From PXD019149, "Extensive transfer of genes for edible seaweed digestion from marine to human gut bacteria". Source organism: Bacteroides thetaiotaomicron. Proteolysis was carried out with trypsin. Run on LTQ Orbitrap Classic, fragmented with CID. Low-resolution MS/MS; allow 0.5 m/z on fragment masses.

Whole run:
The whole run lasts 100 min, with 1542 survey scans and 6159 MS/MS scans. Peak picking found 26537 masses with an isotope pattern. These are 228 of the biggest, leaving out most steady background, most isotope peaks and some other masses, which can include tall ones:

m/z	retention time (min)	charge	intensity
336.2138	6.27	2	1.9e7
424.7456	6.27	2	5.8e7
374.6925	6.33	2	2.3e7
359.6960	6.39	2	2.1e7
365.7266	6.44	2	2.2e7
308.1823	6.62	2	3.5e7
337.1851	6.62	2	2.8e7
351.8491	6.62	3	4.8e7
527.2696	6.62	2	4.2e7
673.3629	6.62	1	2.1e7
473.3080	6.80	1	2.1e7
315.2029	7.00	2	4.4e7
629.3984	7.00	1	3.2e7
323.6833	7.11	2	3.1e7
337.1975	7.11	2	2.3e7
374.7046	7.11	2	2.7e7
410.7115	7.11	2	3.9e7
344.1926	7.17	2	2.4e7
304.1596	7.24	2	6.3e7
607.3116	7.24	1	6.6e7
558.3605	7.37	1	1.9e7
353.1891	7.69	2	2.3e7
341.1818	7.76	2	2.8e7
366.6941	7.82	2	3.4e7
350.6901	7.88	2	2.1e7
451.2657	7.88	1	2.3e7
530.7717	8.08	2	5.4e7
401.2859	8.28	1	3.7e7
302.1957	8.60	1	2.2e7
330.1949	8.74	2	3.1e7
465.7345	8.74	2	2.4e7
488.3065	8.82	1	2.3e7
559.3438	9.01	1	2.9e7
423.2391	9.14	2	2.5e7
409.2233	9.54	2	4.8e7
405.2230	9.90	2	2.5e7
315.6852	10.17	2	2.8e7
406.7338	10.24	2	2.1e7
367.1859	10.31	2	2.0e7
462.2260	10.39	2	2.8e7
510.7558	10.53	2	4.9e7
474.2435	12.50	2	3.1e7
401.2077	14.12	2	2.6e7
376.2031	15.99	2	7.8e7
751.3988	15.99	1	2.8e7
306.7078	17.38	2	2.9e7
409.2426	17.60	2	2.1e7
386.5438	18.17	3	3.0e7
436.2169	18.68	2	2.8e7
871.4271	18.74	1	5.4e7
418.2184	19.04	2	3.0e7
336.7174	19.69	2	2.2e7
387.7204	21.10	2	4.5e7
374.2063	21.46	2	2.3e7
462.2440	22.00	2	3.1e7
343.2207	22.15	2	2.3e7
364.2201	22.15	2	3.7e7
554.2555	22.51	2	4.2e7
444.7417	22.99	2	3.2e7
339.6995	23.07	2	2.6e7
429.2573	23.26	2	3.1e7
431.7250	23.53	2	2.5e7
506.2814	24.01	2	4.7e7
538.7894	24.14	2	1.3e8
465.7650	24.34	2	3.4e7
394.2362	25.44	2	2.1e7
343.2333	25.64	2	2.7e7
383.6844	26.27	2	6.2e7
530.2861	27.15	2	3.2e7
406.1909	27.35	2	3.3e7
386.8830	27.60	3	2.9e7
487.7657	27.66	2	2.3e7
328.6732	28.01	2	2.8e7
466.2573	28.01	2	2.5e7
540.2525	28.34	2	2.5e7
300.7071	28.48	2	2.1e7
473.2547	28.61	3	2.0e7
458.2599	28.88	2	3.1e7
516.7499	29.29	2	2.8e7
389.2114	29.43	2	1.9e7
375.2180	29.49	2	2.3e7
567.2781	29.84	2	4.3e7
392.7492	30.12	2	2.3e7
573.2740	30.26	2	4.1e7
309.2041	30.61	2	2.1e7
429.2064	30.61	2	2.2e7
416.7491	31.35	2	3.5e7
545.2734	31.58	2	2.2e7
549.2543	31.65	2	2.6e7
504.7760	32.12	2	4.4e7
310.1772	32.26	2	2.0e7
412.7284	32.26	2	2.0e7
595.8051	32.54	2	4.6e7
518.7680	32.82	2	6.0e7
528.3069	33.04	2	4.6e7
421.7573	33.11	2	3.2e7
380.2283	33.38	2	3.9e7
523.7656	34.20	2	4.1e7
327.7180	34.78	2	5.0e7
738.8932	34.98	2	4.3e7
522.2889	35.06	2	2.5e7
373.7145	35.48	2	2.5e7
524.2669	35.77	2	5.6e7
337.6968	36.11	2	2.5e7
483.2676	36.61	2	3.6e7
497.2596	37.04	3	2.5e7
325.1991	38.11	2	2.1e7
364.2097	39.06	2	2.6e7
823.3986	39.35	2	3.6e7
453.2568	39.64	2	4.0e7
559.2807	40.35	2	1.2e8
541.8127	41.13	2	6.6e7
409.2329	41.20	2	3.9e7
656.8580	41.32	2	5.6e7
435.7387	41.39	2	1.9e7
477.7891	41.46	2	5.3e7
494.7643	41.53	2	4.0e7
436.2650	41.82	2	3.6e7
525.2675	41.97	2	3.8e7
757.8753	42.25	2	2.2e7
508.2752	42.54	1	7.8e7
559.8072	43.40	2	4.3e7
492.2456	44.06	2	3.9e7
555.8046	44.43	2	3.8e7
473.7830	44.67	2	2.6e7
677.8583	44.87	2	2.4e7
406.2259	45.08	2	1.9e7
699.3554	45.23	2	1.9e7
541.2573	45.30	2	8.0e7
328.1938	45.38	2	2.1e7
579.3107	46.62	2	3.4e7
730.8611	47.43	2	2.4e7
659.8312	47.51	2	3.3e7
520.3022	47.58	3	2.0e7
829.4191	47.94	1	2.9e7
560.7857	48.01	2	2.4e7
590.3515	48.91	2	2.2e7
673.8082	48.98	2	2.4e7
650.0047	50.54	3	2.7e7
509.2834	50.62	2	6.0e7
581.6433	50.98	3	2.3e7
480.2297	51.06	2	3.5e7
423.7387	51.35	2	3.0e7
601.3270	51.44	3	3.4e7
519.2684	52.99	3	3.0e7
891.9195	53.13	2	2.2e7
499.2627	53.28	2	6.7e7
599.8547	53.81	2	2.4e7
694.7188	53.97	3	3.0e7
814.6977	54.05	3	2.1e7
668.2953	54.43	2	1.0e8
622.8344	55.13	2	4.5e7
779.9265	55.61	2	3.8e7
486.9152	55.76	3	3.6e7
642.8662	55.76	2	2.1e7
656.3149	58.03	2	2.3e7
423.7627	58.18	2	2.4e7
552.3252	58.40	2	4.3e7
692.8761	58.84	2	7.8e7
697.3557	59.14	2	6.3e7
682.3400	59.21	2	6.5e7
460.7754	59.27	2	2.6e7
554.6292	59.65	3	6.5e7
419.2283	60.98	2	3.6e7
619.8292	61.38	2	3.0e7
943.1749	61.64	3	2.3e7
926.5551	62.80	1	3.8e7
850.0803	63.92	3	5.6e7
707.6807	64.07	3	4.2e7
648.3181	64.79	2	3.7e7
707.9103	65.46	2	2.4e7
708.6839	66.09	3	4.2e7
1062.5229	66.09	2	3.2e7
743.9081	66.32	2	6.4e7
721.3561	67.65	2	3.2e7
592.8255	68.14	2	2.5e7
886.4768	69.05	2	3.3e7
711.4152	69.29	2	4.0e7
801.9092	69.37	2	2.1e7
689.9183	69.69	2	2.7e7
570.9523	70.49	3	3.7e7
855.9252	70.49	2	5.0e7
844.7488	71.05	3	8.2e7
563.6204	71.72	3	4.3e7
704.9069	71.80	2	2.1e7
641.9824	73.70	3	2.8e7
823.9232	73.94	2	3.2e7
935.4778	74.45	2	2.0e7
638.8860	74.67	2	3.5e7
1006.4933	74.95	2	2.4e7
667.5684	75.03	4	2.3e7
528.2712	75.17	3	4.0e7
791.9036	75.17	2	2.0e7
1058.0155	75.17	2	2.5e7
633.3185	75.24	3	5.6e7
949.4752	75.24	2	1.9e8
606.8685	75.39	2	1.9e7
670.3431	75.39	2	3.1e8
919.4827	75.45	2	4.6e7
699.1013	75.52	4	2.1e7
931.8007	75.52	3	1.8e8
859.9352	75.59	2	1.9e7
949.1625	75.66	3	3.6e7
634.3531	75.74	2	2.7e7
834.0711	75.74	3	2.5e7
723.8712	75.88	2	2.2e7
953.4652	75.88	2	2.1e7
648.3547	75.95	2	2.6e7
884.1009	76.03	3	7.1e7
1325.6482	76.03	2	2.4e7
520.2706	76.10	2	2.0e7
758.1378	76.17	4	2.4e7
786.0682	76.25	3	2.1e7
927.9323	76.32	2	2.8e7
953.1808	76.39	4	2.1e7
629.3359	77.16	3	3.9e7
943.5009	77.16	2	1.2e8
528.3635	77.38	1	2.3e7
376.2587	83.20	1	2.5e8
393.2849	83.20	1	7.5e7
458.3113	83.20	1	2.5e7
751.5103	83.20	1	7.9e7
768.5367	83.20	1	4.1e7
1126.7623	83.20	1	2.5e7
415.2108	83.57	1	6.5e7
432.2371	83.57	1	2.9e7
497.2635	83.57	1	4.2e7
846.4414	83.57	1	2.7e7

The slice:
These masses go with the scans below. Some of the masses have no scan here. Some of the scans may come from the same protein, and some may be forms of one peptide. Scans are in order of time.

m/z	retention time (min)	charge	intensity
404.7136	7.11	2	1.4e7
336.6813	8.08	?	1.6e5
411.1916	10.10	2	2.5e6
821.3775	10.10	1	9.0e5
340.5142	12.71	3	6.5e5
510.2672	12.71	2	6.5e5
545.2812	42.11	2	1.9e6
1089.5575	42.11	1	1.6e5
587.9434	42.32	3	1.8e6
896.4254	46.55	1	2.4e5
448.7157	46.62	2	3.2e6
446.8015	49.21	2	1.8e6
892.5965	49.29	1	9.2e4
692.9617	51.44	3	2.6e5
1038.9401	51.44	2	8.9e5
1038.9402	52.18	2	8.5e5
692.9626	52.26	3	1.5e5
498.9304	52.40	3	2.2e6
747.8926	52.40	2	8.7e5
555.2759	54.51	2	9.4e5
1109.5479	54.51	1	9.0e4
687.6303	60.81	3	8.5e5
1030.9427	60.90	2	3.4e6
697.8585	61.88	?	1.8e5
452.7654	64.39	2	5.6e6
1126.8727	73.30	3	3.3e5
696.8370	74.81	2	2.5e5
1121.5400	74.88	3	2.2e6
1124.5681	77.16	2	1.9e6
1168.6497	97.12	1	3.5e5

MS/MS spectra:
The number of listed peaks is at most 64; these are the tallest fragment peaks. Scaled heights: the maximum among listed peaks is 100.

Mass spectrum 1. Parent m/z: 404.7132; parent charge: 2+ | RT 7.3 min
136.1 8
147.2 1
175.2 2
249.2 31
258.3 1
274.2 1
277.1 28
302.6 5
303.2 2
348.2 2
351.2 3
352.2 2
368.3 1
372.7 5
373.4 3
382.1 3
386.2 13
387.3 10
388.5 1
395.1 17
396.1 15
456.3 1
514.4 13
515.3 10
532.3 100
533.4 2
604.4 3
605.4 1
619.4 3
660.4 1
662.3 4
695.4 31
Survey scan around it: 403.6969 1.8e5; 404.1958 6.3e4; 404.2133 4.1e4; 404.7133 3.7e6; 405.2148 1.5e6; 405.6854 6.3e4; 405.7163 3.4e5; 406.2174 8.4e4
First choice: no reliable match

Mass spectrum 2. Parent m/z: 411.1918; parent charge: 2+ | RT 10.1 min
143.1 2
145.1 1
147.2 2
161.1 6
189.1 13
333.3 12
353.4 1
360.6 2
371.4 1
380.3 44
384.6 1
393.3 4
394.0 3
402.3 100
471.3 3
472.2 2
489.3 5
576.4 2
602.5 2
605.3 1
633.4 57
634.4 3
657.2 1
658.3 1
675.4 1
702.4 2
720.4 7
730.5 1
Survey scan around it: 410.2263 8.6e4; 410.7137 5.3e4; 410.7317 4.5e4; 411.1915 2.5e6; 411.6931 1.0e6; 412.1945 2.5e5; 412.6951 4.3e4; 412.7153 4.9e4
First choice: TSGNEWK [secure]
From: DUF3127 domain-containing protein (DW011_20570, A0A0P0EZ05)
Interpreted peaks:
143.1 2 unknown
145.1 1 unknown
147.2 2 y1
161.1 6 a2
189.1 13 b2
333.3 12 y2
353.4 1 unknown
360.6 2 unknown
371.4 1 unknown
380.3 44 unknown
384.6 1 unknown
393.3 4 unknown
394.0 3 unknown
402.3 100 precursor-H2O++
471.3 3 b5-H2O
472.2 2 unknown
489.3 5 b5
576.4 2 y4
602.5 2 unknown
605.3 1 unknown
633.4 57 y5
634.4 3 y5 isotope
657.2 1 unknown
658.3 1 unknown
675.4 1 b6
702.4 2 y6-H2O
720.4 7 y6
730.5 1 unknown

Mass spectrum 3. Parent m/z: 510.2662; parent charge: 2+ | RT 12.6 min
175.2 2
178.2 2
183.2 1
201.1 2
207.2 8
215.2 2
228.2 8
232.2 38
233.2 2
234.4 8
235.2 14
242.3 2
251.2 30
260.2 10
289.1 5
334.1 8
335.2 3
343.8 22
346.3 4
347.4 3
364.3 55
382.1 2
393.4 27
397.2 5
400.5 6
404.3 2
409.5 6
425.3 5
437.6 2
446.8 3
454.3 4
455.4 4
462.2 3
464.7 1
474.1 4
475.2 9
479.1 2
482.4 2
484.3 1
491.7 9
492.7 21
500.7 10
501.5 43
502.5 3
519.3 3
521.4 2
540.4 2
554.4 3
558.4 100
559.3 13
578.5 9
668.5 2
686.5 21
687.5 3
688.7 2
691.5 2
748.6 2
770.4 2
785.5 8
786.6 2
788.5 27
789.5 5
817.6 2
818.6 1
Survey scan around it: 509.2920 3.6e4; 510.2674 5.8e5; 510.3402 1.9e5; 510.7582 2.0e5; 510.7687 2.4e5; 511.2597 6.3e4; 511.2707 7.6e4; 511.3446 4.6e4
First choice: AYVKGPGN(deam)GR [secure]
From: Small ribosomal subunit protein uS11 (rpsK, Q8A4A0)
Interpreted peaks:
175.2 2 y1
178.2 2 unknown
183.2 1 unknown
201.1 2 unknown
207.2 8 a2
215.2 2 y2-NH3
228.2 8 unknown
232.2 38 y2
233.2 2 unknown
234.4 8 unknown
235.2 14 b2
242.3 2 unknown
251.2 30 y5++ or b5-H2O++
260.2 10 b5++
289.1 5 unknown
334.1 8 b3
335.2 3 unknown
343.8 22 y7++
346.3 4 unknown
347.4 3 unknown
364.3 55 unknown
382.1 2 unknown
393.4 27 y8++
397.2 5 unknown
400.5 6 unknown
404.3 2 y4
409.5 6 unknown
425.3 5 unknown
437.6 2 unknown
446.8 3 unknown
454.3 4 unknown
455.4 4 unknown
462.2 3 b4
464.7 1 unknown
474.1 4 unknown
475.2 9 unknown
479.1 2 unknown
482.4 2 unknown
484.3 1 unknown
491.7 9 unknown
492.7 21 unknown
500.7 10 unknown
501.5 43 precursor-H2O++
502.5 3 unknown
519.3 3 b5
521.4 2 unknown
540.4 2 unknown
554.4 3 unknown
558.4 100 y6
559.3 13 y6 isotope
578.5 9 unknown
668.5 2 unknown
686.5 21 y7
687.5 3 y7 isotope
688.7 2 unknown
691.5 2 unknown
748.6 2 unknown
770.4 2 unknown
785.5 8 y8
786.6 2 y8 isotope
788.5 27 b8
789.5 5 b8 isotope
817.6 2 a9
818.6 1 unknown

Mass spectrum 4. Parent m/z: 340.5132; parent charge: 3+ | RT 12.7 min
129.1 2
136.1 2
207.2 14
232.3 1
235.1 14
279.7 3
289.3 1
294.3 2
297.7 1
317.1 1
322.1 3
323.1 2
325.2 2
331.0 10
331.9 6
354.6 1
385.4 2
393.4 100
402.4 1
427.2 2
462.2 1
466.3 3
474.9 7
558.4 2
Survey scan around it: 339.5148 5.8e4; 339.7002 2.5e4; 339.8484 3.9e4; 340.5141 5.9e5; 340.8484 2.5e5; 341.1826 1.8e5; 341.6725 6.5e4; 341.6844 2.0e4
Same neutral mass as scan 3, in a different charge state and at about the same time. Recurring here: scan 3's b2, y6 and y8++.
First choice: AYVKGPGN(deam)GR [favoured]
From: Small ribosomal subunit protein uS11 (rpsK, Q8A4A0), if the peptide is right
Interpreted peaks:
129.1 2 unknown
136.1 2 unknown
207.2 14 a2
232.3 1 unknown
235.1 14 b2
279.7 3 y6++
289.3 1 unknown
294.3 2 unknown
297.7 1 unknown
317.1 1 unknown
322.1 3 unknown
323.1 2 unknown
325.2 2 unknown
331.0 10 unknown
331.9 6 unknown
354.6 1 unknown
385.4 2 unknown
393.4 100 y8++
402.4 1 unknown
427.2 2 unknown
462.2 1 unknown
466.3 3 unknown
474.9 7 y9++
558.4 2 y6

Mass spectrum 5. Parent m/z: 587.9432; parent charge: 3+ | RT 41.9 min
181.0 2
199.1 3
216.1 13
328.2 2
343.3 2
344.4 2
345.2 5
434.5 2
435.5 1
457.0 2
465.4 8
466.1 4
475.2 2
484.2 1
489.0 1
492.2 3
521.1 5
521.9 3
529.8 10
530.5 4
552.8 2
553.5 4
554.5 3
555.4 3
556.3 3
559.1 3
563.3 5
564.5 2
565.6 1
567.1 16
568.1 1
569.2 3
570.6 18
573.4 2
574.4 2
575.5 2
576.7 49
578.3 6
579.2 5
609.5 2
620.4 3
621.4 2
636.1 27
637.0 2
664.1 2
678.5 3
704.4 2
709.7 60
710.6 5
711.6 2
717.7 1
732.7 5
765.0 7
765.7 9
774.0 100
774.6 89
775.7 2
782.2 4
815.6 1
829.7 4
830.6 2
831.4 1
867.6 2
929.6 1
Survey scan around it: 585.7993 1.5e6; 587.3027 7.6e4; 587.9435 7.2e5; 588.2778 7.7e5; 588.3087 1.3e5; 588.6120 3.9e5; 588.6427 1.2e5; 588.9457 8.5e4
First choice: SQEFVIENHDQYPR [secure]
From: DUF3127 domain-containing protein (DW011_20570, A0A0P0EZ05)
Interpreted peaks:
181.0 2 unknown
199.1 3 b2-NH3
216.1 13 b2
328.2 2 b3-NH3
343.3 2 unknown
344.4 2 unknown
345.2 5 b3
434.5 2 unknown
435.5 1 unknown
457.0 2 unknown
465.4 8 y7++ or b8-H2O++
466.1 4 unknown
475.2 2 unknown
484.2 1 unknown
489.0 1 unknown
492.2 3 b4
521.1 5 unknown
521.9 3 unknown
529.8 10 y8++
530.5 4 unknown
552.8 2 unknown
553.5 4 unknown
554.5 3 unknown
555.4 3 unknown
556.3 3 unknown
559.1 3 unknown
563.3 5 y4
564.5 2 y4 isotope
565.6 1 unknown
567.1 16 unknown
568.1 1 unknown
569.2 3 unknown
570.6 18 unknown
573.4 2 b5-H2O
574.4 2 unknown
575.5 2 unknown
576.7 49 unknown
578.3 6 unknown
579.2 5 unknown
609.5 2 unknown
620.4 3 unknown
621.4 2 unknown
636.1 27 y10++
637.0 2 unknown
664.1 2 unknown
678.5 3 y5
704.4 2 unknown
709.7 60 y11++
710.6 5 unknown
711.6 2 unknown
717.7 1 unknown
732.7 5 unknown
765.0 7 unknown
765.7 9 unknown
774.0 100 y12++
774.6 89 unknown
775.7 2 unknown
782.2 4 unknown
815.6 1 unknown
829.7 4 unknown
830.6 2 unknown
831.4 1 unknown
867.6 2 unknown
929.6 1 unknown

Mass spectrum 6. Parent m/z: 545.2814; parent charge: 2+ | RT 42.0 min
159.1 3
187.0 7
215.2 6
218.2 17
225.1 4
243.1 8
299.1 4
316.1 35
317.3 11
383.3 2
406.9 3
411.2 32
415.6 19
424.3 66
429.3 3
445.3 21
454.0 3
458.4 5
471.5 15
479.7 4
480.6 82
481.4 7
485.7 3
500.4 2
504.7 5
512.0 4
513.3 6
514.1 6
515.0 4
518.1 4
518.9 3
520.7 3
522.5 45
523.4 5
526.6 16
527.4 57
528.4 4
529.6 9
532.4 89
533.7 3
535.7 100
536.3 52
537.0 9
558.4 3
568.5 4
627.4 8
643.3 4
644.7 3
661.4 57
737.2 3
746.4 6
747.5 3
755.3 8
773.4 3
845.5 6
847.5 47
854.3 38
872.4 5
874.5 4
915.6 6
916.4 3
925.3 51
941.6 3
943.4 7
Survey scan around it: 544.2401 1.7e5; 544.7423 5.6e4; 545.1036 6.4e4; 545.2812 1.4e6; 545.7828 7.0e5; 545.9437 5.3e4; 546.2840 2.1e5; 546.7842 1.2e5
First choice: ELWESQVAK [secure]
From: Activator of Hsp90 ATPase homolog 1-like protein (BatF92_36470, A0A0P0FJ91)
Interpreted peaks:
159.1 3 imm. W
187.0 7 unknown
215.2 6 a2
218.2 17 y2
225.1 4 b2-H2O
243.1 8 b2
299.1 4 unknown
316.1 35 unknown
317.3 11 y3
383.3 2 unknown
406.9 3 unknown
411.2 32 b3-H2O
415.6 19 unknown
424.3 66 y7++
429.3 3 b3
445.3 21 y4
454.0 3 unknown
458.4 5 unknown
471.5 15 unknown
479.7 4 unknown
480.6 82 unknown
481.4 7 unknown
485.7 3 unknown
500.4 2 unknown
504.7 5 unknown
512.0 4 unknown
513.3 6 unknown
514.1 6 unknown
515.0 4 unknown
518.1 4 unknown
518.9 3 unknown
520.7 3 unknown
522.5 45 unknown
523.4 5 unknown
526.6 16 unknown
527.4 57 unknown
528.4 4 unknown
529.6 9 unknown
532.4 89 y5
533.7 3 unknown
535.7 100 unknown
536.3 52 precursor-H2O++
537.0 9 precursor-NH3++
558.4 3 b4
568.5 4 unknown
627.4 8 unknown
643.3 4 y6-H2O
644.7 3 unknown
661.4 57 y6
737.2 3 unknown
746.4 6 unknown
747.5 3 unknown
755.3 8 b6-H2O
773.4 3 b6
845.5 6 unknown
847.5 47 y7
854.3 38 unknown
872.4 5 b7
874.5 4 unknown
915.6 6 unknown
916.4 3 unknown
925.3 51 unknown
941.6 3 unknown
943.4 7 b8

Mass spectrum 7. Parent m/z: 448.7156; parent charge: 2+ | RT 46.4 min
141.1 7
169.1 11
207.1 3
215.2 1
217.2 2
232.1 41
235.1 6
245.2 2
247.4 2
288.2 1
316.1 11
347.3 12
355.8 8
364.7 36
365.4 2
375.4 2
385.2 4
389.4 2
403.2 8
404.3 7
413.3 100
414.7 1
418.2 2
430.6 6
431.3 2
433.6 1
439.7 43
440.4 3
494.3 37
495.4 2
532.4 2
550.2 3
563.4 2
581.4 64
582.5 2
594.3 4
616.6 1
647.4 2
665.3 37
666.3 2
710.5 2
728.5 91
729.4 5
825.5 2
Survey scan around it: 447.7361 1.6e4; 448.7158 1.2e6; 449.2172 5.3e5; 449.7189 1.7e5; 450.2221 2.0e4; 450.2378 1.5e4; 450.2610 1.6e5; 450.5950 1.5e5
First choice: APFSFDGR [secure]
From: Aminopeptidase (yhaI, A0A174UP77)
Interpreted peaks:
141.1 7 a2
169.1 11 b2
207.1 3 unknown
215.2 1 unknown
217.2 2 unknown
232.1 41 y2
235.1 6 unknown
245.2 2 unknown
247.4 2 unknown
288.2 1 unknown
316.1 11 b3
347.3 12 y3
355.8 8 y6-H2O++
364.7 36 y6++
365.4 2 unknown
375.4 2 unknown
385.2 4 b4-H2O
389.4 2 unknown
403.2 8 b4
404.3 7 unknown
413.3 100 y7++
414.7 1 unknown
418.2 2 unknown
430.6 6 unknown
431.3 2 unknown
433.6 1 unknown
439.7 43 precursor-H2O++
440.4 3 unknown
494.3 37 y4
495.4 2 y4 isotope
532.4 2 b5-H2O
550.2 3 b5
563.4 2 unknown
581.4 64 y5
582.5 2 y5 isotope
594.3 4 unknown
616.6 1 unknown
647.4 2 unknown
665.3 37 b6
666.3 2 b6 isotope
710.5 2 y6-H2O
728.5 91 y6
729.4 5 y6 isotope
825.5 2 unknown

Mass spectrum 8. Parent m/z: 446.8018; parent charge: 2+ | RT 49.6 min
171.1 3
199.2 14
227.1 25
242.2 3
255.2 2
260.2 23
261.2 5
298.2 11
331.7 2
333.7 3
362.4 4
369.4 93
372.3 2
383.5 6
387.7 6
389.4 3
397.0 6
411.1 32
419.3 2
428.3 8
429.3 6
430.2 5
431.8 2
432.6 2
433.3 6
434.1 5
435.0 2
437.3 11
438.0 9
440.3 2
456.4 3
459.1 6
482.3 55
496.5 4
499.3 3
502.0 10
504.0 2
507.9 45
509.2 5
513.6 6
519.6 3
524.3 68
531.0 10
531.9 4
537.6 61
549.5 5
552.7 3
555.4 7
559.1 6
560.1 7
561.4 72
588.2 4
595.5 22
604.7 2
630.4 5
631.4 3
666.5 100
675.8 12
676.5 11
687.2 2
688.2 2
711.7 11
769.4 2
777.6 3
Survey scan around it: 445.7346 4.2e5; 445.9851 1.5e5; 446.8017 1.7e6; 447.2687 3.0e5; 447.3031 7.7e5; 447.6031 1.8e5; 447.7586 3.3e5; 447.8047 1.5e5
First choice: IIAILPPR [probable]
From: DUF3127 domain-containing protein (DW011_20570, A0A0P0EZ05)
Interpreted peaks:
171.1 3 unknown
199.2 14 a2
227.1 25 b2
242.2 3 unknown
255.2 2 y2-NH3
260.2 23 unknown
261.2 5 unknown
298.2 11 b3
331.7 2 unknown
333.7 3 unknown
362.4 4 unknown
369.4 93 y3
372.3 2 unknown
383.5 6 unknown
387.7 6 unknown
389.4 3 unknown
397.0 6 unknown
411.1 32 b4
419.3 2 unknown
428.3 8 unknown
429.3 6 unknown
430.2 5 unknown
431.8 2 unknown
432.6 2 unknown
433.3 6 unknown
434.1 5 unknown
435.0 2 unknown
437.3 11 unknown
438.0 9 precursor-H2O++
440.3 2 unknown
456.4 3 unknown
459.1 6 unknown
482.3 55 y4
496.5 4 unknown
499.3 3 unknown
502.0 10 unknown
504.0 2 unknown
507.9 45 unknown
509.2 5 unknown
513.6 6 unknown
519.6 3 unknown
524.3 68 b5
531.0 10 unknown
531.9 4 unknown
537.6 61 unknown
549.5 5 unknown
552.7 3 unknown
555.4 7 unknown
559.1 6 unknown
560.1 7 unknown
561.4 72 unknown
588.2 4 unknown
595.5 22 y5
604.7 2 unknown
630.4 5 unknown
631.4 3 unknown
666.5 100 y6
675.8 12 unknown
676.5 11 unknown
687.2 2 unknown
688.2 2 unknown
711.7 11 unknown
769.4 2 unknown
777.6 3 unknown

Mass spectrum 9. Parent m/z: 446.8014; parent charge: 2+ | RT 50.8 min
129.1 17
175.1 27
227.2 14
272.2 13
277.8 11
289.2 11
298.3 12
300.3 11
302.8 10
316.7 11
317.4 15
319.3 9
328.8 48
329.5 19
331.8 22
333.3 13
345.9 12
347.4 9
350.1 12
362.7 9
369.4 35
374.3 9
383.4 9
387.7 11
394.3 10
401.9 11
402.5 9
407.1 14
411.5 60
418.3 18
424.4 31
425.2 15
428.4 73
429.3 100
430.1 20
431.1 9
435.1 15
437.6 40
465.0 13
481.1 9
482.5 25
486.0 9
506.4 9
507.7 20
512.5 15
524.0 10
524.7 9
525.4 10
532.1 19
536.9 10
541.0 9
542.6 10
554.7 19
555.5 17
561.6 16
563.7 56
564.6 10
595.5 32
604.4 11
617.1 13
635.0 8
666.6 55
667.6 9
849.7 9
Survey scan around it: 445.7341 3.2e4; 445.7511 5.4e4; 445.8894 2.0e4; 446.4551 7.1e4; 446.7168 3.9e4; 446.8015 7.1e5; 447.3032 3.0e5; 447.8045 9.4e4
Same precursor as scan 8. Shared peaks include scan 8's b2, b3, b4, b5, y3, y4, y5 and y6.
First choice: IIAILPPR [secure]
From: DUF3127 domain-containing protein (DW011_20570, A0A0P0EZ05)
Interpreted peaks:
129.1 17 unknown
175.1 27 y1
227.2 14 b2
272.2 13 y2
277.8 11 unknown
289.2 11 unknown
298.3 12 b3
300.3 11 unknown
302.8 10 unknown
316.7 11 unknown
317.4 15 unknown
319.3 9 unknown
328.8 48 unknown
329.5 19 unknown
331.8 22 unknown
333.3 13 unknown
345.9 12 unknown
347.4 9 unknown
350.1 12 unknown
362.7 9 unknown
369.4 35 y3
374.3 9 unknown
383.4 9 unknown
387.7 11 unknown
394.3 10 unknown
401.9 11 unknown
402.5 9 unknown
407.1 14 unknown
411.5 60 b4
418.3 18 unknown
424.4 31 unknown
425.2 15 unknown
428.4 73 unknown
429.3 100 unknown
430.1 20 unknown
431.1 9 unknown
435.1 15 unknown
437.6 40 precursor-H2O++
465.0 13 unknown
481.1 9 unknown
482.5 25 y4
486.0 9 unknown
506.4 9 unknown
507.7 20 unknown
512.5 15 unknown
524.0 10 unknown
524.7 9 b5
525.4 10 unknown
532.1 19 unknown
536.9 10 unknown
541.0 9 unknown
542.6 10 unknown
554.7 19 unknown
555.5 17 unknown
561.6 16 unknown
563.7 56 unknown
564.6 10 unknown
595.5 32 y5
604.4 11 unknown
617.1 13 unknown
635.0 8 unknown
666.6 55 y6
667.6 9 y6 isotope
849.7 9 unknown

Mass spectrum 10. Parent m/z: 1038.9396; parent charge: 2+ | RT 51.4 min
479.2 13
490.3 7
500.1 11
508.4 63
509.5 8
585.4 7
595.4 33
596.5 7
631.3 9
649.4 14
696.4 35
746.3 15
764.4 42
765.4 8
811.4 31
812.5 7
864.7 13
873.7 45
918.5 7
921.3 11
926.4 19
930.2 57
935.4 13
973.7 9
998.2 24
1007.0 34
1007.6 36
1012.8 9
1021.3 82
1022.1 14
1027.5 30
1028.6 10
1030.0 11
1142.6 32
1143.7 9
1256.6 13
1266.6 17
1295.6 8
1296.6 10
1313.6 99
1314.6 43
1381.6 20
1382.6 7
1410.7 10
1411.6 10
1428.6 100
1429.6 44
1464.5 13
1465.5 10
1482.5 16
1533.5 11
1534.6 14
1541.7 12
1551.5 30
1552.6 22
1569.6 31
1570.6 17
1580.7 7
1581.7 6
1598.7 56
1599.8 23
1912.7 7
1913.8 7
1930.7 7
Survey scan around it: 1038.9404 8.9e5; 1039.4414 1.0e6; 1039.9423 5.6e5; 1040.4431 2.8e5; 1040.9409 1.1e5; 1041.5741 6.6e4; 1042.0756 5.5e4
First choice: MSLM(ox)GLDGNDTDDTSPTYK [secure]
From: Molecular chaperone DnaK (yocK, A0A0P0F0A3)
Interpreted peaks:
479.2 13 b4
490.3 7 y4-H2O
500.1 11 unknown
508.4 63 y4
509.5 8 y4 isotope
585.4 7 unknown
595.4 33 y5
596.5 7 y5 isotope
631.3 9 b6-H2O
649.4 14 b6
696.4 35 y6
746.3 15 b7-H2O
764.4 42 b7
765.4 8 b7 isotope
811.4 31 y7
812.5 7 y7 isotope
864.7 13 y16-H2O++
873.7 45 y16++
918.5 7 b9-NH3
921.3 11 unknown
926.4 19 y8
930.2 57 y17++
935.4 13 b9
973.7 9 y18++
998.2 24 unknown
1007.0 34 unknown
1007.6 36 unknown
1012.8 9 unknown
1021.3 82 unknown
1022.1 14 unknown
1027.5 30 y9
1028.6 10 y9 isotope
1030.0 11 precursor-H2O++
1142.6 32 y10
1143.7 9 y10 isotope
1256.6 13 y11
1266.6 17 b12
1295.6 8 y12-H2O
1296.6 10 y12-NH3
1313.6 99 y12
1314.6 43 y12 isotope
1381.6 20 b13
1382.6 7 b13 isotope
1410.7 10 y13-H2O
1411.6 10 y13-NH3
1428.6 100 y13
1429.6 44 y13 isotope
1464.5 13 unknown
1465.5 10 unknown
1482.5 16 unknown
1533.5 11 unknown
1534.6 14 unknown
1541.7 12 y14
1551.5 30 unknown
1552.6 22 unknown
1569.6 31 b15
1570.6 17 b15 isotope
1580.7 7 y15-H2O
1581.7 6 unknown
1598.7 56 y15
1599.8 23 y15 isotope
1912.7 7 b18-H2O
1913.8 7 unknown
1930.7 7 b18

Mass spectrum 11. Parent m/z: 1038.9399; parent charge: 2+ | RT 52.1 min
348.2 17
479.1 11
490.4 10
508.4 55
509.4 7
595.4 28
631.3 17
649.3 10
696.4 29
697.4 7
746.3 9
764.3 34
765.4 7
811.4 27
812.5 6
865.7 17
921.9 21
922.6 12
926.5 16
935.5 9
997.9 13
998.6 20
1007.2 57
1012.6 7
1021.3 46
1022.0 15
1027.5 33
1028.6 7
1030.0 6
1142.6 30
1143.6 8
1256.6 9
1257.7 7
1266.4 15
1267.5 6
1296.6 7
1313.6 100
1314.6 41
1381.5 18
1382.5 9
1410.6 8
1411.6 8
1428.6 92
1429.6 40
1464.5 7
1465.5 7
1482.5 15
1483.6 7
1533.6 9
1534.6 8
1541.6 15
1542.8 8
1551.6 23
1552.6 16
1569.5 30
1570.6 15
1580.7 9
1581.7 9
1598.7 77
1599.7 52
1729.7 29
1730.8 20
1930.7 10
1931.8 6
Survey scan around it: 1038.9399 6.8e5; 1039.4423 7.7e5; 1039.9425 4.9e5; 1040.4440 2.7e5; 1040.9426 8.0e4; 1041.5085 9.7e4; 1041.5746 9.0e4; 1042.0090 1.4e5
The same precursor as scan 10. A modification may sit on another residue here, which would move the fragments between the two sites. Recurring here: that scan's y8, y9, y10, y11, y12, y13, y14 and y15.
First choice: M(ox)SLMGLDGNDTDDTSPTYK [secure]
From: Molecular chaperone DnaK (yocK, A0A0P0F0A3)
Interpreted peaks:
348.2 17 b3
479.1 11 b4
490.4 10 y4-H2O
508.4 55 y4
509.4 7 y4 isotope
595.4 28 y5
631.3 17 b6-H2O
649.3 10 b6
696.4 29 y6
697.4 7 y6 isotope
746.3 9 b7-H2O
764.3 34 b7
765.4 7 b7 isotope
811.4 27 y7
812.5 6 y7 isotope
865.7 17 y16++
921.9 21 y17++
922.6 12 unknown
926.5 16 y8
935.5 9 b9
997.9 13 unknown
998.6 20 unknown
1007.2 57 unknown
1012.6 7 unknown
1021.3 46 unknown
1022.0 15 unknown
1027.5 33 y9
1028.6 7 y9 isotope
1030.0 6 precursor-H2O++
1142.6 30 y10
1143.6 8 y10 isotope
1256.6 9 y11
1257.7 7 y11 isotope
1266.4 15 b12
1267.5 6 b12 isotope
1296.6 7 y12-NH3
1313.6 100 y12
1314.6 41 y12 isotope
1381.5 18 b13
1382.5 9 b13 isotope
1410.6 8 y13-H2O
1411.6 8 y13-NH3
1428.6 92 y13
1429.6 40 y13 isotope
1464.5 7 b14-H2O
1465.5 7 unknown
1482.5 15 b14
1483.6 7 b14 isotope
1533.6 9 unknown
1534.6 8 unknown
1541.6 15 y14
1542.8 8 y14 isotope
1551.6 23 b15-H2O
1552.6 16 unknown
1569.5 30 b15
1570.6 15 b15 isotope
1580.7 9 y15-H2O
1581.7 9 unknown
1598.7 77 y15
1599.7 52 y15 isotope
1729.7 29 y16
1730.8 20 y16 isotope
1930.7 10 unknown
1931.8 6 unknown

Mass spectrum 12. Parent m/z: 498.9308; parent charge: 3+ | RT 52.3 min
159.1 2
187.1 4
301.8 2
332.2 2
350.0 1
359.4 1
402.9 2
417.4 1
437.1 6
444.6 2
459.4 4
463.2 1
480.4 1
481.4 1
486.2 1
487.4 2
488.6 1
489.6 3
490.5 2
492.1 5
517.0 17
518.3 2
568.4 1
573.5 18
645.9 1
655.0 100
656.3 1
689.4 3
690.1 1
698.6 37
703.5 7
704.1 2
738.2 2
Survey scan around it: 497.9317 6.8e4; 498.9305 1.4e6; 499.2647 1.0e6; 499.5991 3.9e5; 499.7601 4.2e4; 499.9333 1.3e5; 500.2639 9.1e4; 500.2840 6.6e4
First choice: VSYLDISDGKLER [secure]
From: Uncharacterized protein (GAN91_28050, A0A6I0T0T7)
Interpreted peaks:
159.1 2 a2
187.1 4 b2
301.8 2 unknown
332.2 2 unknown
350.0 1 unknown
359.4 1 unknown
402.9 2 y7++
417.4 1 unknown
437.1 6 y11+++
444.6 2 unknown
459.4 4 y8++
463.2 1 unknown
480.4 1 unknown
481.4 1 unknown
486.2 1 unknown
487.4 2 unknown
488.6 1 unknown
489.6 3 unknown
490.5 2 unknown
492.1 5 unknown
517.0 17 y9++
518.3 2 unknown
568.4 1 unknown
573.5 18 y10++
645.9 1 unknown
655.0 100 y11++
656.3 1 unknown
689.4 3 y12-H2O++
690.1 1 unknown
698.6 37 y12++
703.5 7 unknown
704.1 2 unknown
738.2 2 unknown

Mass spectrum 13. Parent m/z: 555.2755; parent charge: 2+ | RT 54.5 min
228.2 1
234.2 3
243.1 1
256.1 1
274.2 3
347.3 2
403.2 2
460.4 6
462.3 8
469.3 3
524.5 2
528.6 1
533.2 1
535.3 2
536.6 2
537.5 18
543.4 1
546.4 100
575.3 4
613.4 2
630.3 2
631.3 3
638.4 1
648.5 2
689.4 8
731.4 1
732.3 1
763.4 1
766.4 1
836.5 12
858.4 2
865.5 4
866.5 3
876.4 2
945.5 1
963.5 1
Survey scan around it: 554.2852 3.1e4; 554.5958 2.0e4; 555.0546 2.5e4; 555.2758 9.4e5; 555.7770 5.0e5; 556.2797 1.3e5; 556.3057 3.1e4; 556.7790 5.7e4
First choice: DGTFNIDLSK [secure]
From: Uncharacterized protein (GAN91_28050, A0A6I0T0T7)
Interpreted peaks:
228.2 1 unknown
234.2 3 y2
243.1 1 unknown
256.1 1 unknown
274.2 3 b3
347.3 2 unknown
403.2 2 unknown
460.4 6 y8-H2O++
462.3 8 y4
469.3 3 y8++
524.5 2 unknown
528.6 1 unknown
533.2 1 unknown
535.3 2 b5
536.6 2 unknown
537.5 18 unknown
543.4 1 unknown
546.4 100 precursor-H2O++
575.3 4 y5
613.4 2 unknown
630.3 2 b6-H2O
631.3 3 b6-NH3
638.4 1 unknown
648.5 2 unknown
689.4 8 y6
731.4 1 unknown
732.3 1 unknown
763.4 1 unknown
766.4 1 unknown
836.5 12 y7
858.4 2 unknown
865.5 4 unknown
866.5 3 unknown
876.4 2 unknown
945.5 1 unknown
963.5 1 b9

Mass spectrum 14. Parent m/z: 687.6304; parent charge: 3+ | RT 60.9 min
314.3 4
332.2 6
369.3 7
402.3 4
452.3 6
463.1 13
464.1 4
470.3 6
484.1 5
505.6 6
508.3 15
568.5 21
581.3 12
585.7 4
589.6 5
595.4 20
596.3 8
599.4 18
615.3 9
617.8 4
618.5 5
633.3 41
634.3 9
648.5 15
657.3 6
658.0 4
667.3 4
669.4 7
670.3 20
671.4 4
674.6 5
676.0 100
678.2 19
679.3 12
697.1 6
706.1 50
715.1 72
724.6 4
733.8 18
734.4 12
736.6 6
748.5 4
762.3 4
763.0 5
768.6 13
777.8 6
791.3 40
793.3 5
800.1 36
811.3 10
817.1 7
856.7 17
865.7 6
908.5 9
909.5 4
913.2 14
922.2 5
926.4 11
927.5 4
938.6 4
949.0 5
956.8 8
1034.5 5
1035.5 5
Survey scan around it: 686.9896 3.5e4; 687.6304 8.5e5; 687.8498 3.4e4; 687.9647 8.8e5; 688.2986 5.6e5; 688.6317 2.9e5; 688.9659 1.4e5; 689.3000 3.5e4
Compared with scan 10, the neutral mass is about 16.00 Da lighter. Shared peaks include scan 10's y4, y5, y7 and y8. Moved by the same mass: scan 10's b4 to 463.1, b6 to 633.3, b7 to 748.5.
First choice: MSLMGLDGNDTDDTSPTYK [secure]
From: Molecular chaperone DnaK (yocK, A0A0P0F0A3)
Interpreted peaks:
314.3 4 unknown
332.2 6 b3
369.3 7 unknown
402.3 4 unknown
452.3 6 unknown
463.1 13 b4
464.1 4 b4 isotope
470.3 6 unknown
484.1 5 unknown
505.6 6 unknown
508.3 15 y4
568.5 21 b11++
581.3 12 unknown
585.7 4 unknown
589.6 5 unknown
595.4 20 y5
596.3 8 y5 isotope
599.4 18 unknown
615.3 9 b6-H2O
617.8 4 unknown
618.5 5 unknown
633.3 41 b6
634.3 9 b6 isotope
648.5 15 y12-H2O++
657.3 6 y12++
658.0 4 unknown
667.3 4 unknown
669.4 7 unknown
670.3 20 unknown
671.4 4 unknown
674.6 5 unknown
676.0 100 unknown
678.2 19 unknown
679.3 12 unknown
697.1 6 unknown
706.1 50 unknown
715.1 72 y13++
724.6 4 unknown
733.8 18 b14++
734.4 12 unknown
736.6 6 unknown
748.5 4 b7
762.3 4 unknown
763.0 5 unknown
768.6 13 b15-H2O++
777.8 6 unknown
791.3 40 unknown
793.3 5 y7-H2O
800.1 36 y15++
811.3 10 y7
817.1 7 unknown
856.7 17 unknown
865.7 6 unknown
908.5 9 y8-H2O
909.5 4 unknown
913.2 14 unknown
922.2 5 unknown
926.4 11 y8
927.5 4 y8 isotope
938.6 4 unknown
949.0 5 unknown
956.8 8 unknown
1034.5 5 b10
1035.5 5 unknown

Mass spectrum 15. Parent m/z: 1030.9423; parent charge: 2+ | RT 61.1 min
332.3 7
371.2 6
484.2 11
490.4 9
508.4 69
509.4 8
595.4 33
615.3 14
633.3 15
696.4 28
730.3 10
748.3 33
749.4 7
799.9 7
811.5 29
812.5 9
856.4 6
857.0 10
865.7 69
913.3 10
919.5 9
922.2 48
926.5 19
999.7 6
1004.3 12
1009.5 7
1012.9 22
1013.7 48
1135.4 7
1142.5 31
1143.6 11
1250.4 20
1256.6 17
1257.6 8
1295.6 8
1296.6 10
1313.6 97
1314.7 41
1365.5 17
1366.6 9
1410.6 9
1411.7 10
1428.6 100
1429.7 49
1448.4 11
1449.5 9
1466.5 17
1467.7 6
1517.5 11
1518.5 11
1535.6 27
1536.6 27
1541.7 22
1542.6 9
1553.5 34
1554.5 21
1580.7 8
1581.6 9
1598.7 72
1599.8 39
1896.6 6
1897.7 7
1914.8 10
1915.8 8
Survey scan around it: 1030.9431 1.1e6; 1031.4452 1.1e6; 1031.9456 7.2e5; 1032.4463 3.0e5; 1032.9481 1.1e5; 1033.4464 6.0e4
The same neutral mass as scan 14, at another charge and at about the same time. The peaks in common include that scan's b3, b6, b7, y4, y5, y7, y8 and y15++.
First choice: MSLMGLDGNDTDDTSPTYK [secure]
From: Molecular chaperone DnaK (yocK, A0A0P0F0A3)
Interpreted peaks:
332.3 7 b3
371.2 6 unknown
484.2 11 unknown
490.4 9 y4-H2O
508.4 69 y4
509.4 8 y4 isotope
595.4 33 y5
615.3 14 b6-H2O
633.3 15 b6
696.4 28 y6
730.3 10 b7-H2O
748.3 33 b7
749.4 7 b7 isotope
799.9 7 y15++
811.5 29 y7
812.5 9 y7 isotope
856.4 6 y16-H2O++
857.0 10 unknown
865.7 69 y16++
913.3 10 unknown
919.5 9 b9
922.2 48 y17++
926.5 19 y8
999.7 6 unknown
1004.3 12 unknown
1009.5 7 y9-H2O
1012.9 22 unknown
1013.7 48 unknown
1135.4 7 b11
1142.5 31 y10
1143.6 11 y10 isotope
1250.4 20 b12
1256.6 17 y11
1257.6 8 y11 isotope
1295.6 8 y12-H2O
1296.6 10 y12-NH3
1313.6 97 y12
1314.7 41 y12 isotope
1365.5 17 b13
1366.6 9 b13 isotope
1410.6 9 y13-H2O
1411.7 10 y13-NH3
1428.6 100 y13
1429.7 49 y13 isotope
1448.4 11 b14-H2O
1449.5 9 b14-H2O isotope
1466.5 17 b14
1467.7 6 b14 isotope
1517.5 11 unknown
1518.5 11 unknown
1535.6 27 b15-H2O
1536.6 27 unknown
1541.7 22 y14
1542.6 9 y14 isotope
1553.5 34 b15
1554.5 21 b15 isotope
1580.7 8 y15-H2O
1581.6 9 y15-NH3
1598.7 72 y15
1599.8 39 y15 isotope
1896.6 6 b18-H2O
1897.7 7 unknown
1914.8 10 b18
1915.8 8 b18 isotope

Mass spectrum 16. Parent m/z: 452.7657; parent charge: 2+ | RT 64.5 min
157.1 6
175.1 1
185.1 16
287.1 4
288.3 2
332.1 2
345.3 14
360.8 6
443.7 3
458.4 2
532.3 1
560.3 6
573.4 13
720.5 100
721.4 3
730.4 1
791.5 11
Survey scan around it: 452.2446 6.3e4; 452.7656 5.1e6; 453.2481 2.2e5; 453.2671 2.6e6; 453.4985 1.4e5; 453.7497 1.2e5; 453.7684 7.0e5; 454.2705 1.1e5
First choice: IAFDLGLR [secure]
From: Small ribosomal subunit protein uS11 (rpsK, Q8A4A0)
Interpreted peaks:
157.1 6 unknown
175.1 1 unknown
185.1 16 b2
287.1 4 y5++
288.3 2 y2
332.1 2 b3
345.3 14 y3
360.8 6 y6++
443.7 3 precursor-H2O++
458.4 2 unknown
532.3 1 unknown
560.3 6 b5
573.4 13 y5
720.5 100 y6
721.4 3 y6 isotope
730.4 1 b7
791.5 11 y7

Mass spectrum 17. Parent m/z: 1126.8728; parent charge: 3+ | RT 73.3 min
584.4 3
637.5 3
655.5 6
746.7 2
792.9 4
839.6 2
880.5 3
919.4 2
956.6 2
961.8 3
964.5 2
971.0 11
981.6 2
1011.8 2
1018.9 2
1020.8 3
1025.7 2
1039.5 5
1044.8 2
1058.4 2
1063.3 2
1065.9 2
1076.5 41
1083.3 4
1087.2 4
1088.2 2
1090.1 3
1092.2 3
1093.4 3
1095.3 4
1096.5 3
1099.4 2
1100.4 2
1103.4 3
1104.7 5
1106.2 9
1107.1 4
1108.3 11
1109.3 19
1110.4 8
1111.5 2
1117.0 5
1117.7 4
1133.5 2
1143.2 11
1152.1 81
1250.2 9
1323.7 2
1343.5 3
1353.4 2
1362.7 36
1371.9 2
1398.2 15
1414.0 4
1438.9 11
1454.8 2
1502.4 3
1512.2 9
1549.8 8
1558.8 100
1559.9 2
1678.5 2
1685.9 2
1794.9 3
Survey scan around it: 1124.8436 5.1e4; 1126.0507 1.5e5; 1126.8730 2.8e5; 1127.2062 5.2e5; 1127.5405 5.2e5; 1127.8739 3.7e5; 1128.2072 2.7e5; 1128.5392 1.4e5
First choice: VGAGAPMAPGAPVPPPAPSATPDFTM(ox)GDAKDDLPF [probable]
From: DUF3127 domain-containing protein (DW011_20570, A0A0P0EZ05)
Interpreted peaks:
584.4 3 b7
637.5 3 b8-H2O
655.5 6 b8
746.7 2 unknown
792.9 4 y14++
839.6 2 unknown
880.5 3 b11
919.4 2 unknown
956.6 2 unknown
961.8 3 unknown
964.5 2 unknown
971.0 11 y18++
981.6 2 unknown
1011.8 2 unknown
1018.9 2 unknown
1020.8 3 unknown
1025.7 2 unknown
1039.5 5 unknown
1044.8 2 unknown
1058.4 2 unknown
1063.3 2 unknown
1065.9 2 unknown
1076.5 41 b13
1083.3 4 unknown
1087.2 4 unknown
1088.2 2 unknown
1090.1 3 unknown
1092.2 3 unknown
1093.4 3 unknown
1095.3 4 unknown
1096.5 3 unknown
1099.4 2 unknown
1100.4 2 unknown
1103.4 3 unknown
1104.7 5 unknown
1106.2 9 unknown
1107.1 4 unknown
1108.3 11 unknown
1109.3 19 unknown
1110.4 8 unknown
1111.5 2 unknown
1117.0 5 unknown
1117.7 4 unknown
1133.5 2 unknown
1143.2 11 y22-H2O++
1152.1 81 y22++
1250.2 9 y24++
1323.7 2 unknown
1343.5 3 unknown
1353.4 2 unknown
1362.7 36 y27++
1371.9 2 unknown
1398.2 15 y28++
1414.0 4 unknown
1438.9 11 b17
1454.8 2 unknown
1502.4 3 b32++
1512.2 9 y30++
1549.8 8 b33-H2O++
1558.8 100 b33++
1559.9 2 unknown
1678.5 2 unknown
1685.9 2 unknown
1794.9 3 b21

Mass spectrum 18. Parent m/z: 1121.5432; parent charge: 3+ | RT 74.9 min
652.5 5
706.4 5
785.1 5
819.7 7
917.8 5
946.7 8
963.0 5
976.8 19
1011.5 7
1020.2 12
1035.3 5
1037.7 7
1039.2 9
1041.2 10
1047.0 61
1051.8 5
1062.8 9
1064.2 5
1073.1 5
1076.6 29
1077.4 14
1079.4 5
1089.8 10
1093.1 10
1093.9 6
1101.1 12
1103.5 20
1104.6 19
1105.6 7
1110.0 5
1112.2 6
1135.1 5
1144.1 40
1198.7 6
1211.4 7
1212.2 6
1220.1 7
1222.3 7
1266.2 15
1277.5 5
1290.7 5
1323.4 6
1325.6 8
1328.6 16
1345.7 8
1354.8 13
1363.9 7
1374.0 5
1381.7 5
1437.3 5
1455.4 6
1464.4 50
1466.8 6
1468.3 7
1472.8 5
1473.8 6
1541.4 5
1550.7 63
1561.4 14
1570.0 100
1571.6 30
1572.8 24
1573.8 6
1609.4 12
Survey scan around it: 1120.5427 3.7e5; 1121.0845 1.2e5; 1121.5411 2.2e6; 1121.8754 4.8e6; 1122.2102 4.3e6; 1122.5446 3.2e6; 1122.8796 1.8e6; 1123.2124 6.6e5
Against scan 17, this peptide measures about 15.99 Da lighter. Shared peaks include scan 17's b13. Shifted by that mass, divided by the ion's charge: that scan's b33++ to 1550.7, y18++ to 963.0, y22++ to 1144.1, y27++ to 1354.8.
First choice: VGAGAPMAPGAPVPPPAPSATPDFTMGDAKDDLPF [uncertain]
From: DUF3127 domain-containing protein (DW011_20570, A0A0P0EZ05), if the peptide is right
Interpreted peaks:
652.5 5 unknown
706.4 5 unknown
785.1 5 unknown
819.7 7 unknown
917.8 5 unknown
946.7 8 b22++
963.0 5 y18++
976.8 19 unknown
1011.5 7 unknown
1020.2 12 unknown
1035.3 5 unknown
1037.7 7 unknown
1039.2 9 unknown
1041.2 10 unknown
1047.0 61 y20++
1051.8 5 unknown
1062.8 9 unknown
1064.2 5 unknown
1073.1 5 unknown
1076.6 29 b13
1077.4 14 b13 isotope
1079.4 5 unknown
1089.8 10 unknown
1093.1 10 unknown
1093.9 6 unknown
1101.1 12 unknown
1103.5 20 unknown
1104.6 19 unknown
1105.6 7 unknown
1110.0 5 unknown
1112.2 6 unknown
1135.1 5 unknown
1144.1 40 y22++
1198.7 6 unknown
1211.4 7 unknown
1212.2 6 unknown
1220.1 7 unknown
1222.3 7 b27++
1266.2 15 unknown
1277.5 5 unknown
1290.7 5 unknown
1323.4 6 unknown
1325.6 8 unknown
1328.6 16 unknown
1345.7 8 y27-H2O++
1354.8 13 y27++
1363.9 7 unknown
1374.0 5 unknown
1381.7 5 unknown
1437.3 5 unknown
1455.4 6 unknown
1464.4 50 unknown
1466.8 6 unknown
1468.3 7 unknown
1472.8 5 unknown
1473.8 6 unknown
1541.4 5 unknown
1550.7 63 b33++
1561.4 14 unknown
1570.0 100 unknown
1571.6 30 unknown
1572.8 24 unknown
1573.8 6 unknown
1609.4 12 unknown

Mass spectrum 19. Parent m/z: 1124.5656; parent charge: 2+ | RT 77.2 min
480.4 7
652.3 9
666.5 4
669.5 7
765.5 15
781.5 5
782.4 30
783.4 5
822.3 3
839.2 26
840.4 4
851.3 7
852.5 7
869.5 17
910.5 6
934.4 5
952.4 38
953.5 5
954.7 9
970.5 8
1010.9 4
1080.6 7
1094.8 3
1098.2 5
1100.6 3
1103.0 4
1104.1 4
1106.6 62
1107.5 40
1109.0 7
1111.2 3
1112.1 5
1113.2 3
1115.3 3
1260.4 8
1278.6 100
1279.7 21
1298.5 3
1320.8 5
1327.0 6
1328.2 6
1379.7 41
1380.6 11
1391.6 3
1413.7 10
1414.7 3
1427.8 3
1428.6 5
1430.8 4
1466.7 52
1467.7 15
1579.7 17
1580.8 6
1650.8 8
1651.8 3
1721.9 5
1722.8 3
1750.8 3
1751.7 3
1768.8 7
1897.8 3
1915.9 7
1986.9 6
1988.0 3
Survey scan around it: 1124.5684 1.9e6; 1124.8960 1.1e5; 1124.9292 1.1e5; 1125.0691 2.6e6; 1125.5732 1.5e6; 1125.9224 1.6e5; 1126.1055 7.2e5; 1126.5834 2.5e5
First choice: NILWAAISTPTGLEDWFADK [secure]
From: Activator of Hsp90 ATPase homolog 1-like protein (BatF92_36470, A0A0P0FJ91)
Interpreted peaks:
480.4 7 unknown
652.3 9 b6-NH3
666.5 4 y5
669.5 7 b6
765.5 15 b7-NH3
781.5 5 unknown
782.4 30 b7
783.4 5 b7 isotope
822.3 3 unknown
839.2 26 unknown
840.4 4 unknown
851.3 7 unknown
852.5 7 b8-NH3
869.5 17 b8
910.5 6 y7
934.4 5 unknown
952.4 38 unknown
953.5 5 unknown
954.7 9 y17++
970.5 8 b9
1010.9 4 y18++
1080.6 7 y9
1094.8 3 unknown
1098.2 5 unknown
1100.6 3 unknown
1103.0 4 unknown
1104.1 4 unknown
1106.6 62 unknown
1107.5 40 unknown
1109.0 7 unknown
1111.2 3 unknown
1112.1 5 unknown
1113.2 3 unknown
1115.3 3 unknown
1260.4 8 unknown
1278.6 100 y11
1279.7 21 y11 isotope
1298.5 3 unknown
1320.8 5 b13-H2O
1327.0 6 unknown
1328.2 6 unknown
1379.7 41 y12
1380.6 11 y12 isotope
1391.6 3 unknown
1413.7 10 unknown
1414.7 3 unknown
1427.8 3 unknown
1428.6 5 unknown
1430.8 4 unknown
1466.7 52 y13
1467.7 15 unknown
1579.7 17 y14
1580.8 6 y14 isotope
1650.8 8 y15
1651.8 3 y15 isotope
1721.9 5 y16
1722.8 3 y16 isotope
1750.8 3 b16-H2O
1751.7 3 b16-H2O isotope
1768.8 7 b16
1897.8 3 b17-H2O
1915.9 7 b17
1986.9 6 b18
1988.0 3 b18 isotope

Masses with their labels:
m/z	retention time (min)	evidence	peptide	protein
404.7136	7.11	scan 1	unknown	-
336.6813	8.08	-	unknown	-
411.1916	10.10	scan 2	TSGNEWK	DUF3127 domain-containing protein (A0A0P0EZ05)
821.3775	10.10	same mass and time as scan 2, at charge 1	TSGNEWK	DUF3127 domain-containing protein (A0A0P0EZ05)
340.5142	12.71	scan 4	AYVKGPGN(deam)GR (uncertain)	rpsK, if the peptide is right
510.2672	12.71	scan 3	AYVKGPGN(deam)GR	rpsK
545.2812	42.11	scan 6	ELWESQVAK	Activator of Hsp90 ATPase homolog 1-like protein (A0A0P0FJ91)
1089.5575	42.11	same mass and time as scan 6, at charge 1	ELWESQVAK	Activator of Hsp90 ATPase homolog 1-like protein (A0A0P0FJ91)
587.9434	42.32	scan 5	SQEFVIENHDQYPR	DUF3127 domain-containing protein (A0A0P0EZ05)
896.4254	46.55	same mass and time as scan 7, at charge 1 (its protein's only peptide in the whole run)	APFSFDGR	yhaI (rests on one peptide)
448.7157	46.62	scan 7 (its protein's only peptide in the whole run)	APFSFDGR	yhaI (rests on one peptide)
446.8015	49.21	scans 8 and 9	IIAILPPR	DUF3127 domain-containing protein (A0A0P0EZ05)
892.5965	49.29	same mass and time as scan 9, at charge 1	IIAILPPR	DUF3127 domain-containing protein (A0A0P0EZ05)
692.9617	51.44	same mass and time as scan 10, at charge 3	MSLM(ox)GLDGNDTDDTSPTYK	yocK
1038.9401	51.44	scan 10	MSLM(ox)GLDGNDTDDTSPTYK	yocK
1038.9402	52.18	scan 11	M(ox)SLMGLDGNDTDDTSPTYK	yocK
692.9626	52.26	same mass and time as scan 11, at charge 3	M(ox)SLMGLDGNDTDDTSPTYK	yocK
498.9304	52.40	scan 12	VSYLDISDGKLER	Uncharacterized protein (A0A6I0T0T7)
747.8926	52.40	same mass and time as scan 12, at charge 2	VSYLDISDGKLER	Uncharacterized protein (A0A6I0T0T7)
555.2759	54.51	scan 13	DGTFNIDLSK	Uncharacterized protein (A0A6I0T0T7)
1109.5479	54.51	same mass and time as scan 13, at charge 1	DGTFNIDLSK	Uncharacterized protein (A0A6I0T0T7)
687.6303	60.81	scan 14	MSLMGLDGNDTDDTSPTYK	yocK
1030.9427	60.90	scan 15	MSLMGLDGNDTDDTSPTYK	yocK
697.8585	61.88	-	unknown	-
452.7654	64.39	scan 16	IAFDLGLR	rpsK
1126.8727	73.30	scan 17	VGAGAPMAPGAPVPPPAPSATPDFTM(ox)GDAKDDLPF	DUF3127 domain-containing protein (A0A0P0EZ05)
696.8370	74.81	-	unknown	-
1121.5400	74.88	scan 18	VGAGAPMAPGAPVPPPAPSATPDFTMGDAKDDLPF (uncertain)	DUF3127 domain-containing protein (A0A0P0EZ05), if the peptide is right
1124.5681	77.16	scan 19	NILWAAISTPTGLEDWFADK	Activator of Hsp90 ATPase homolog 1-like protein (A0A0P0FJ91)
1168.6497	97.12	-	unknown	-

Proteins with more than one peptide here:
- Scans 2, 5, 8, 9 and 17: 4 peptides of DUF3127 domain-containing protein (DW011_20570, A0A0P0EZ05). These scans cover residues 7-14, 20-40 and 90-124 of its 124 residues. Scan 18 may belong here too.
- Scans 3 and 16: 2 peptides of Small ribosomal subunit protein uS11 (rpsK, Q8A4A0). These scans cover residues 73-80 and 84-93 of its 129 residues. Scan 4 may belong here too.
- Scans 6 and 19: 2 peptides of Activator of Hsp90 ATPase homolog 1-like protein (BatF92_36470, A0A0P0FJ91). These scans cover residues 18-37 and 113-121 of its 128 residues.
- Scans 12 and 13: 2 peptides of Uncharacterized protein (GAN91_28050, A0A6I0T0T7). These scans cover residues 80-89 and 119-131 of its 551 residues.